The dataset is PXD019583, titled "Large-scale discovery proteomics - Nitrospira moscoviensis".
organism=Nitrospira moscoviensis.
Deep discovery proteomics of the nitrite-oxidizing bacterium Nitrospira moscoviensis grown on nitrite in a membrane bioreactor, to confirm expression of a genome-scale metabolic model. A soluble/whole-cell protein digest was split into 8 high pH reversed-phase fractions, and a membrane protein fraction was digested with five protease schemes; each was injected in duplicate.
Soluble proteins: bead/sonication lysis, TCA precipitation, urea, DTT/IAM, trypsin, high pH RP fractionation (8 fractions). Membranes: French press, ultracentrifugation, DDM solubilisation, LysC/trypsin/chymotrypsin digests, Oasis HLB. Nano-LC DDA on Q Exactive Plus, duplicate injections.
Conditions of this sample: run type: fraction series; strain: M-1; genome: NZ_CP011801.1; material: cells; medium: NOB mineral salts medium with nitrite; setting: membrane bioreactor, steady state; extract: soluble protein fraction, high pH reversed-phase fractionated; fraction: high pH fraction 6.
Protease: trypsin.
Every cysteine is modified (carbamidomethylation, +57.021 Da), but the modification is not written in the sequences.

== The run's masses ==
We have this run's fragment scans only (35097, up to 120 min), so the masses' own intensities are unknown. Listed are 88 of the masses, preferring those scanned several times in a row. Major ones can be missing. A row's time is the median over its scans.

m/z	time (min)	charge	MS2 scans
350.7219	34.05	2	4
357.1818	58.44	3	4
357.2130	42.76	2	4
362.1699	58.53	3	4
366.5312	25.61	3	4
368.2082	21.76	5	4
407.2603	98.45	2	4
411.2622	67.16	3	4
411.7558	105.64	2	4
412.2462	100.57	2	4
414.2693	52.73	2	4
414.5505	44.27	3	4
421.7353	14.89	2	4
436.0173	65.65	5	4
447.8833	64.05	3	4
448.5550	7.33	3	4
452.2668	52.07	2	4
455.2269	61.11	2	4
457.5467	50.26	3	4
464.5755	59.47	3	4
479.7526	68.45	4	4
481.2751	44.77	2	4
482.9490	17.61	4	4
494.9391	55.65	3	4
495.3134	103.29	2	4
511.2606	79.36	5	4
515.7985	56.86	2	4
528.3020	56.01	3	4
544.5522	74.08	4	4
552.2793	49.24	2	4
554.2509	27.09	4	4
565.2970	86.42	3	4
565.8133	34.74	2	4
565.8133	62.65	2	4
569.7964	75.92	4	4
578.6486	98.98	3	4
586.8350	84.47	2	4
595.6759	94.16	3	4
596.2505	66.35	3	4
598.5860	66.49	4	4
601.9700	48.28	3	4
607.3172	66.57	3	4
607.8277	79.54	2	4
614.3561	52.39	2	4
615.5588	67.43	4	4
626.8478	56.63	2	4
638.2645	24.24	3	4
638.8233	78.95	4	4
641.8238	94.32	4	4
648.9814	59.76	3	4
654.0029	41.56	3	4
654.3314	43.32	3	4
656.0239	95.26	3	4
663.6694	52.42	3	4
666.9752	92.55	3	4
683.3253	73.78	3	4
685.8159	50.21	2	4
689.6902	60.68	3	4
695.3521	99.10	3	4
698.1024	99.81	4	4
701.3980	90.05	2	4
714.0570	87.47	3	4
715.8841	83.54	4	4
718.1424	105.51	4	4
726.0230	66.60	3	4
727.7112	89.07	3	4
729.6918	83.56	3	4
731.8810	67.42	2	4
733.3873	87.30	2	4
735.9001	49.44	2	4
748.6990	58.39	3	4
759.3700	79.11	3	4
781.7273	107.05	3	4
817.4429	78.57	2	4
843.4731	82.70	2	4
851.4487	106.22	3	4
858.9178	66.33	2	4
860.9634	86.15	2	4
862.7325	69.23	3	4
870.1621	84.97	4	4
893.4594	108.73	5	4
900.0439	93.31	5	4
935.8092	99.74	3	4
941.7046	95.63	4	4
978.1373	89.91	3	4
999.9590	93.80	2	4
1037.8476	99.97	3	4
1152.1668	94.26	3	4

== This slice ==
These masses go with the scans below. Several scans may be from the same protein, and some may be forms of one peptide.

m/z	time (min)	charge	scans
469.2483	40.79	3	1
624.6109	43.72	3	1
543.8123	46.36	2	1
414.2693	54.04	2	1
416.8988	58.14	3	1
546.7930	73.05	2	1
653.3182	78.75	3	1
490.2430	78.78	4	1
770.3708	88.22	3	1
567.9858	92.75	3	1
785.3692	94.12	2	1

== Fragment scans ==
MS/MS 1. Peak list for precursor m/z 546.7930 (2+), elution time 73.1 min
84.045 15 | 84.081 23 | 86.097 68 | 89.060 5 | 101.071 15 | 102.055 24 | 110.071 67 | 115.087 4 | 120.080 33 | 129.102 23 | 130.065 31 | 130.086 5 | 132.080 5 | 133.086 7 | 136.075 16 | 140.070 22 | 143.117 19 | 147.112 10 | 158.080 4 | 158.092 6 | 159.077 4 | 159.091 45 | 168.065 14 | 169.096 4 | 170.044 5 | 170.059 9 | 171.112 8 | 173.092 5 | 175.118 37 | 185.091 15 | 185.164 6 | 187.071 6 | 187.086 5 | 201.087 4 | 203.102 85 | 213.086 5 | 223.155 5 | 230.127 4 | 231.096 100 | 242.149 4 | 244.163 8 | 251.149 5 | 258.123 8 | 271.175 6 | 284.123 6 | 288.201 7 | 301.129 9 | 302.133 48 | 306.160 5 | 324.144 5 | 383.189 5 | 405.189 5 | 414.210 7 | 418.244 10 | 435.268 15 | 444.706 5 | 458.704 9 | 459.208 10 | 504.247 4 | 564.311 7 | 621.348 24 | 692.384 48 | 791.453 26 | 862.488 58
Explained peaks: 175.118 -> y1; 288.201 -> y2; 435.268 -> y3; 621.348 -> y4; 692.384 -> y5; 791.453 -> y6; 862.488 -> y7; 231.096 -> b2; 302.133 -> b3; 158.092 -> y1-NH3; 271.175 -> y2-NH3; 418.244 -> y3-NH3; 213.086 -> b2-H2O; 284.123 -> b3-H2O; 383.189 -> b4-H2O; 203.102 -> a2; 143.117 -> int AV-CO; 171.112 -> int AV; 173.092 -> int EA-CO; 201.087 -> int EA; 230.127 -> int AW-CO; 242.149 -> int AVA; 258.123 -> int AW; 405.189 -> int AWF; 84.045 -> immonium E-H2O; 86.097 -> immonium L/I; 102.055 -> immonium E; 120.080 -> immonium F; 159.091 -> immonium W
Leading candidate: TEAVAWFLR
Probability: 99%

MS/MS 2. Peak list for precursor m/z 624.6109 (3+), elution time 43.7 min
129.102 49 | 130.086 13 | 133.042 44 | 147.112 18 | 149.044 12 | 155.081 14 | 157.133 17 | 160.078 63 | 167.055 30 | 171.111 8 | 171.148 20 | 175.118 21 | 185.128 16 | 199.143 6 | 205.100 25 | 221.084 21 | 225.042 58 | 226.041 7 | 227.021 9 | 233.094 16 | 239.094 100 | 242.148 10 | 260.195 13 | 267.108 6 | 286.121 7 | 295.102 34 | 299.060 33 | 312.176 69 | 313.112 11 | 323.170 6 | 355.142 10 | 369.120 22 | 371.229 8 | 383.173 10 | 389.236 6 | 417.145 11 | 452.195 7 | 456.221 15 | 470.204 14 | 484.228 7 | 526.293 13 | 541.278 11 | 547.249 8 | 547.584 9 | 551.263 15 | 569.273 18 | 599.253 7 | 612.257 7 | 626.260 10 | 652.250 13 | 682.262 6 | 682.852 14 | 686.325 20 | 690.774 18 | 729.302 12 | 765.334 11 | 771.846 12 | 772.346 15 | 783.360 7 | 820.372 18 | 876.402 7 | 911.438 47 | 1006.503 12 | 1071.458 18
Explained peaks: 147.112 -> y1; 260.195 -> y2; 389.236 -> y3; 526.293 -> y4; 686.325 -> y5; 911.438 -> y7; 456.221 -> y7²⁺; 1071.458 -> y8; 771.846 -> y13²⁺; 820.372 -> y14²⁺; 547.249 -> y14³⁺; 233.094 -> b2; 484.228 -> b5; 129.102 -> y1-H2O; 130.086 -> y1-NH3; 371.229 -> y3-H2O; 783.360 -> b8-H2O; 205.100 -> a2; 286.121 -> int PGM; 383.173 -> int PPGM; 470.204 -> int PPGMS; 569.273 -> int PPGMSV; 652.250 -> int PQCHE; 765.334 -> int PQCHEL; 133.042 -> immonium C(cam); 547.584 -> y14³⁺+i; 772.346 -> y13²⁺+i
Leading candidate: MTPPGMSVCPQCHELK
Probability: 99%

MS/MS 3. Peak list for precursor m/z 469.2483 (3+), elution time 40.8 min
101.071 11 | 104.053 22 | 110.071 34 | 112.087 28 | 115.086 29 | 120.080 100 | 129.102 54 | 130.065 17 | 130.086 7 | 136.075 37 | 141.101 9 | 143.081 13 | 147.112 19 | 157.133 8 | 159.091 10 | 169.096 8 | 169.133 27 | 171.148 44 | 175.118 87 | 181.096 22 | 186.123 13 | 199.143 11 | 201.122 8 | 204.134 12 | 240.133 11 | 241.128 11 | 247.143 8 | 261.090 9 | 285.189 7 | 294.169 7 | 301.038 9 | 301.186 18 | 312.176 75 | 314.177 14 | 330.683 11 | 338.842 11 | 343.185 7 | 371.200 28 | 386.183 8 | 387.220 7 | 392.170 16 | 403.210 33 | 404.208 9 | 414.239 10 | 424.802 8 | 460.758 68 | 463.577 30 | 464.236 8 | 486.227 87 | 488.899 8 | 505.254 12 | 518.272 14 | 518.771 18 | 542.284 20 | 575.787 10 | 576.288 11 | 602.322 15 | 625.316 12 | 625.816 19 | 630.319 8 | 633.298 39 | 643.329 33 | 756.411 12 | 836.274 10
Explained peaks: 175.118 -> y1; 403.210 -> y3; 330.683 -> y5²⁺; 387.220 -> y6²⁺; 460.758 -> y7²⁺; 518.272 -> y8²⁺; 575.787 -> y9²⁺; 625.316 -> y10²⁺; 371.200 -> b3; 486.227 -> b4; 633.298 -> b5; 386.183 -> y3-NH3; 542.284 -> y4-NH3; 643.329 -> y5-NH3; 756.411 -> y6-NH3; 120.080 -> b2-NH3²⁺; 463.577 -> precursor-NH3³⁺; 104.053 -> immonium M; 112.087 -> immonium R-NH3; 576.288 -> y9²⁺+i
Leading candidate: RVDDFLTRPMR
Probability: 99%

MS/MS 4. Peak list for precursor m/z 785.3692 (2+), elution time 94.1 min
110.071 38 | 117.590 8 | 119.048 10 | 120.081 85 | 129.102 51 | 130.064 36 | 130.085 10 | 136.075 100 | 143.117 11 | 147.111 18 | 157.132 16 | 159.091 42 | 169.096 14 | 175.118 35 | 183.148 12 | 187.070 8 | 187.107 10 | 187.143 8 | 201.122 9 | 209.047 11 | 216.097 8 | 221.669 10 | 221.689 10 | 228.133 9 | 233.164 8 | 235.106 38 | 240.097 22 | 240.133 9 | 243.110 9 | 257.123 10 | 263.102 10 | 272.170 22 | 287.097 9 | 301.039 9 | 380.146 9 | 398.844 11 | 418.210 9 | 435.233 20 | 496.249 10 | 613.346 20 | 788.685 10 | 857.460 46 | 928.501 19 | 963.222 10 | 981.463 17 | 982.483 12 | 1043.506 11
Explained peaks: 175.118 -> y1; 272.170 -> y2; 613.346 -> y5; 857.460 -> y7; 928.501 -> y8; 263.102 -> b2; 235.106 -> a2; 169.096 -> int AP; 187.070 -> int DA; 380.146 -> int YTD; 120.081 -> immonium F; 136.075 -> immonium Y
Leading candidate: DFYTDAPFPPFPR
Probability: 99%

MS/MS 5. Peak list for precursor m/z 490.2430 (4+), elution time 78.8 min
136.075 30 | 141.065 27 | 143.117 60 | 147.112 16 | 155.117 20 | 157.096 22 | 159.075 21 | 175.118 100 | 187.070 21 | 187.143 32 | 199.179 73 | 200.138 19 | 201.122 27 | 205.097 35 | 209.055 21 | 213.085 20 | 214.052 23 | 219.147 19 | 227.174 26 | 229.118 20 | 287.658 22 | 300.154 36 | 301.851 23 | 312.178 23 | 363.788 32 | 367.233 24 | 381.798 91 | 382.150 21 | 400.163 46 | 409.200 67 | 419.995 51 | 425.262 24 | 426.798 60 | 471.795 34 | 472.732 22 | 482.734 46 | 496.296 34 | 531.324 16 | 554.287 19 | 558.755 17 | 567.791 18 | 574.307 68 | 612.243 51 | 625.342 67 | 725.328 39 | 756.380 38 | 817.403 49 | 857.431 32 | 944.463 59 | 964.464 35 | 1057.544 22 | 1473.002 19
Explained peaks: 175.118 -> y1; 574.307 -> y4; 287.658 -> y4²⁺; 817.403 -> y7; 409.200 -> y7²⁺; 964.464 -> y8; 482.734 -> y8²⁺; 567.791 -> y10²⁺; 400.163 -> b3; 612.243 -> b5; 725.328 -> b6; 382.150 -> b3-H2O; 136.075 -> immonium Y
Leading candidate: DFHPDLVAVFGADHVYR
Probability: 99%
Likely interfering peptide: ADLLLSTMEALHR, 3+, precursor 490.60. Ions: 187.070 -> b2; 300.154 -> b3; 312.178 -> y2; 425.262 -> y3; 496.296 -> y4; 625.342 -> y5; 756.380 -> y6; 857.431 -> y7; 944.463 -> y8; 1057.544 -> y9

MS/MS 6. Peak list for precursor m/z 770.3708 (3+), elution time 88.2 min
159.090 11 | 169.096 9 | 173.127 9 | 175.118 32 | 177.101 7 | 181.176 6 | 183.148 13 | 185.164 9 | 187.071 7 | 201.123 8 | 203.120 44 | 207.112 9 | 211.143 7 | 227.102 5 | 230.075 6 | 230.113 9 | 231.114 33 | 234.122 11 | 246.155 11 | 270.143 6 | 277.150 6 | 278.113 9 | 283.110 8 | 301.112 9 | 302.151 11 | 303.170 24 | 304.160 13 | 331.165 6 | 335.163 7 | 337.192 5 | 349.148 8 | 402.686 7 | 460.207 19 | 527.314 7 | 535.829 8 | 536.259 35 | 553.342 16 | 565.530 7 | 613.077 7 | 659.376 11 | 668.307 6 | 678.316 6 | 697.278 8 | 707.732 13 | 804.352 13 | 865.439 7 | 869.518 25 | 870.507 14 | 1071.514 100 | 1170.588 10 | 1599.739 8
Explained peaks: 175.118 -> y1; 304.160 -> y2; 804.352 -> y6; 402.686 -> y6²⁺; 1071.514 -> y9; 536.259 -> y9²⁺; 1170.588 -> y10; 231.114 -> b2; 302.151 -> b3; 203.120 -> a2; 230.075 -> int DN; 278.113 -> int YN; 301.112 -> int DNA; 349.148 -> int AYN
Leading candidate: VMAYNFLDNAVPGLHAYEER
Probability: 90%

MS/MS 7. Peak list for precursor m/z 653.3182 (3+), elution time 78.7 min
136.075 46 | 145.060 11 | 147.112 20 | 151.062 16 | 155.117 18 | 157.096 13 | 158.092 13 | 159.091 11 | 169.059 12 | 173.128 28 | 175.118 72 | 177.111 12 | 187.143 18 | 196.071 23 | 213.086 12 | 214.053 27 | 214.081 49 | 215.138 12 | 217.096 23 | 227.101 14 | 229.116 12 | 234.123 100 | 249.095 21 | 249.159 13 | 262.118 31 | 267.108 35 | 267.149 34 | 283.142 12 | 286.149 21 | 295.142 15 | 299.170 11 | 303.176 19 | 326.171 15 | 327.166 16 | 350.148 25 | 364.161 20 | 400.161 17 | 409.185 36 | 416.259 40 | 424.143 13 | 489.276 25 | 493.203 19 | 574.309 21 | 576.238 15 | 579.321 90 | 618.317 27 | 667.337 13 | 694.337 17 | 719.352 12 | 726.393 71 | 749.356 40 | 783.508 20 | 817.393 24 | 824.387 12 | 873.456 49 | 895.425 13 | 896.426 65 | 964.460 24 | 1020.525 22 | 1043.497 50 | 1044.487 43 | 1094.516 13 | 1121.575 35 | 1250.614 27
Same neutral mass as scan 5, in a different charge state and at about the same time. The peaks in common include scan 5's b3, y1, y4, y7 and y8.
Explained peaks: 175.118 -> y1; 574.309 -> y4; 817.393 -> y7; 964.460 -> y8; 400.161 -> b3; 824.387 -> b7; 895.425 -> b8; 158.092 -> y1-NH3; 136.075 -> immonium Y
Leading candidate: DFHPDLVAVFGADHVYR
Probability: 90%

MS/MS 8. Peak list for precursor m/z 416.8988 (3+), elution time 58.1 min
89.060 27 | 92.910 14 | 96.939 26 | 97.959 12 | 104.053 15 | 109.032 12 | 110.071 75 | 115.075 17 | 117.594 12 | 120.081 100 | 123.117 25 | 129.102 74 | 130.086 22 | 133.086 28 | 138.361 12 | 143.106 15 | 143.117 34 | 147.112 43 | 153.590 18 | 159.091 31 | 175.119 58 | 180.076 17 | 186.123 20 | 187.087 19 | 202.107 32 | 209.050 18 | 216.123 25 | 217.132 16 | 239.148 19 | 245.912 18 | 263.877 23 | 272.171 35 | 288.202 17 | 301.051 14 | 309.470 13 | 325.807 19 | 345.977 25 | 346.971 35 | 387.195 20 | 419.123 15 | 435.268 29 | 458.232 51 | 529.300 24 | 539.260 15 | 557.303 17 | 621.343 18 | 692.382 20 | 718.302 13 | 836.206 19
Relative to scan 1, this peptide measures about 156.10 Da heavier. The peaks in common include that scan's y1, y2, y3, y4 and y5. Shifted by that mass: that scan's b2 to 387.195 (b3 here), b3 to 458.232 (b4 here).
Explained peaks: 175.119 -> y1; 288.202 -> y2; 435.268 -> y3; 621.343 -> y4; 692.382 -> y5; 387.195 -> b3; 458.232 -> b4; 557.303 -> b5; 120.081 -> immonium F; 159.091 -> immonium W
Leading candidate: RTEAVAWFLR
Probability: 99%

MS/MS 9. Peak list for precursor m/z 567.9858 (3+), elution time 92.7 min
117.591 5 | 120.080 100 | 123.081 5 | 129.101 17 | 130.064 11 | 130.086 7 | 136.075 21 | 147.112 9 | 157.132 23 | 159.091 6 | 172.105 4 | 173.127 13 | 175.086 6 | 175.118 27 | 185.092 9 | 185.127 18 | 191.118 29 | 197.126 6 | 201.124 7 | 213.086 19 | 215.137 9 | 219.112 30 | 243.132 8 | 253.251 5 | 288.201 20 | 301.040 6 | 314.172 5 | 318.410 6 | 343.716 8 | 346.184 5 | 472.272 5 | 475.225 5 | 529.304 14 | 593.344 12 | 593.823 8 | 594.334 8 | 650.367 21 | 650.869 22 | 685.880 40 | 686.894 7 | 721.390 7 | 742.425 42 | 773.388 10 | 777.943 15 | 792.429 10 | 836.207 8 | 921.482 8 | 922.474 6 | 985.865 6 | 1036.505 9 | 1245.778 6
Explained peaks: 175.118 -> y1; 288.201 -> y2; 343.716 -> y5²⁺; 529.304 -> y8²⁺; 593.823 -> y9²⁺; 650.367 -> y10²⁺; 685.880 -> y11²⁺; 742.425 -> y12²⁺; 777.943 -> y13²⁺; 219.112 -> b2; 191.118 -> a2; 157.132 -> int AL-CO; 185.127 -> int AL; 215.137 -> int LE-CO; 243.132 -> int LE; 314.172 -> int ALE; 120.080 -> immonium F; 650.869 -> y10²⁺+i
Leading candidate: FALALELEELRELR
Probability: 99%

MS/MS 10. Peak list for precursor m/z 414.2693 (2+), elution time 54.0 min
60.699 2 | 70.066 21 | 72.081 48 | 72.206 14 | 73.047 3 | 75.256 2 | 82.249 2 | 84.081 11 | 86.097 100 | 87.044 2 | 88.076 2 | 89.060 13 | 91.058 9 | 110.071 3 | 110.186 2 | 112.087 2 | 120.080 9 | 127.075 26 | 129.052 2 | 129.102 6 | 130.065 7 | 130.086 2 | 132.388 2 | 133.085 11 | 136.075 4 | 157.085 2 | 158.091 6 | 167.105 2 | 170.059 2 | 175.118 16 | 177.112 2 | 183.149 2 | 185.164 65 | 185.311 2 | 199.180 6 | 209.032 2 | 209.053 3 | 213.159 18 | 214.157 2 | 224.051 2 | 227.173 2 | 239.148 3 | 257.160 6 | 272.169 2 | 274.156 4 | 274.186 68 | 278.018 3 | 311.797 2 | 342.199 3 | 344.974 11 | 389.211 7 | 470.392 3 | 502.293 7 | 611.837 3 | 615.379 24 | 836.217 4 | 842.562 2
Explained peaks: 175.118 -> y1; 274.186 -> y2; 389.211 -> y3; 502.293 -> y4; 615.379 -> y5; 213.159 -> b2; 158.091 -> y1-NH3; 257.160 -> y2-NH3; 185.164 -> a2; 199.180 -> int LL-CO; 227.173 -> int LL; 342.199 -> int LLD; 72.081 -> immonium V; 86.097 -> immonium L/I; 112.087 -> immonium R-NH3
Leading candidate: LVLLDVR
Probability: 99%

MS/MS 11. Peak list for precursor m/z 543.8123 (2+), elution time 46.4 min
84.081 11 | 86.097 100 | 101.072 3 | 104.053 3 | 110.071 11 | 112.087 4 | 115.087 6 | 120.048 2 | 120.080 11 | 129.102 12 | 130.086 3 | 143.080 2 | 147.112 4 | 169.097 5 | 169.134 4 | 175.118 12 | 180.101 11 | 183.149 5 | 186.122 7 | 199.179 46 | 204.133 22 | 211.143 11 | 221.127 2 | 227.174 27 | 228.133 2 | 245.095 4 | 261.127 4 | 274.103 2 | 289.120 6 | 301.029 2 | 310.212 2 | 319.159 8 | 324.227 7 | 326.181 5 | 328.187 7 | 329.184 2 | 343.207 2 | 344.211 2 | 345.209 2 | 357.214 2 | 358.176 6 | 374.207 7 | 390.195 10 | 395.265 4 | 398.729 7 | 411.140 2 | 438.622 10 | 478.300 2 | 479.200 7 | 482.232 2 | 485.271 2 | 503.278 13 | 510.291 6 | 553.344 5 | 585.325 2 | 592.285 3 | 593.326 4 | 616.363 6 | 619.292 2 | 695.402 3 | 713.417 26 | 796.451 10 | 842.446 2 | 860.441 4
Explained peaks: 147.112 -> y1; 204.133 -> y2; 319.159 -> y3; 390.195 -> y4; 503.278 -> y5; 616.363 -> y6; 713.417 -> y7; 357.214 -> y7²⁺; 860.441 -> y8; 227.174 -> b2; 374.207 -> b3; 129.102 -> y1-H2O; 130.086 -> y1-NH3; 186.122 -> y2-H2O; 485.271 -> y5-H2O; 695.402 -> y7-H2O; 796.451 -> y8-CH4SO; 842.446 -> y8-H2O; 310.212 -> b3-CH4SO; 199.179 -> a2; 183.149 -> int PL-CO; 211.143 -> int PL; 245.095 -> int M(+15.99)P; 261.127 -> int IM(+15.99); 324.227 -> int PLL; 358.176 -> int IM(+15.99)P; 395.265 -> int PLLA; 510.291 -> int PLLAD; 84.081 -> immonium K-NH3; 86.097 -> immonium L/I; 104.053 -> immonium M
Leading candidate: LIM(+15.99)PLLADGK
Probability: 99%

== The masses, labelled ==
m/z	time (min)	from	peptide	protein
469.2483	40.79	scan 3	RVDDFLTRPMR	ParB-like N-terminal domain-containing protein (A0A0K2G6C6)
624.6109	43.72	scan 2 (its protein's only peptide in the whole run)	MTPPGMSVCPQCHELK	rpmF (rests on one peptide)
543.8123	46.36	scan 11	LIM(+15.99)PLLADGK	devR
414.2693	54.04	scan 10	LVLLDVR	devR
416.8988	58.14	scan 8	RTEAVAWFLR	devR
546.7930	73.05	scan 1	TEAVAWFLR	devR
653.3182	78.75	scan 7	DFHPDLVAVFGADHVYR	glgC3
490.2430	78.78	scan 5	DFHPDLVAVFGADHVYR	glgC3
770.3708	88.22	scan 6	VMAYNFLDNAVPGLHAYEER	glgC3
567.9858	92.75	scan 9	FALALELEELRELR	Uncharacterized protein (A0A0K2GG02)
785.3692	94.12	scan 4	DFYTDAPFPPFPR	Uncharacterized protein (A0A0K2GG02)

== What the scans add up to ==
- Scans 1, 8, 10 and 11: 4 peptides of Transcriptional regulatory protein DevR (DosR) (devR, A0A0K2G7Q0). These scans cover residues 54-60, 163-172 and 204-213 of its 224 residues.
- Scans 4 and 9: 2 peptides of Uncharacterized protein (NITMOv2_3138, A0A0K2GG02). These scans cover residues 36-62 of its 220 residues.
- Scans 5, 6 and 7: 2 peptides of Glucose-1-phosphate adenylyltransferase (glgC3, A0A0K2GHD2). These scans cover residues 119-135 and 245-264 of its 418 residues.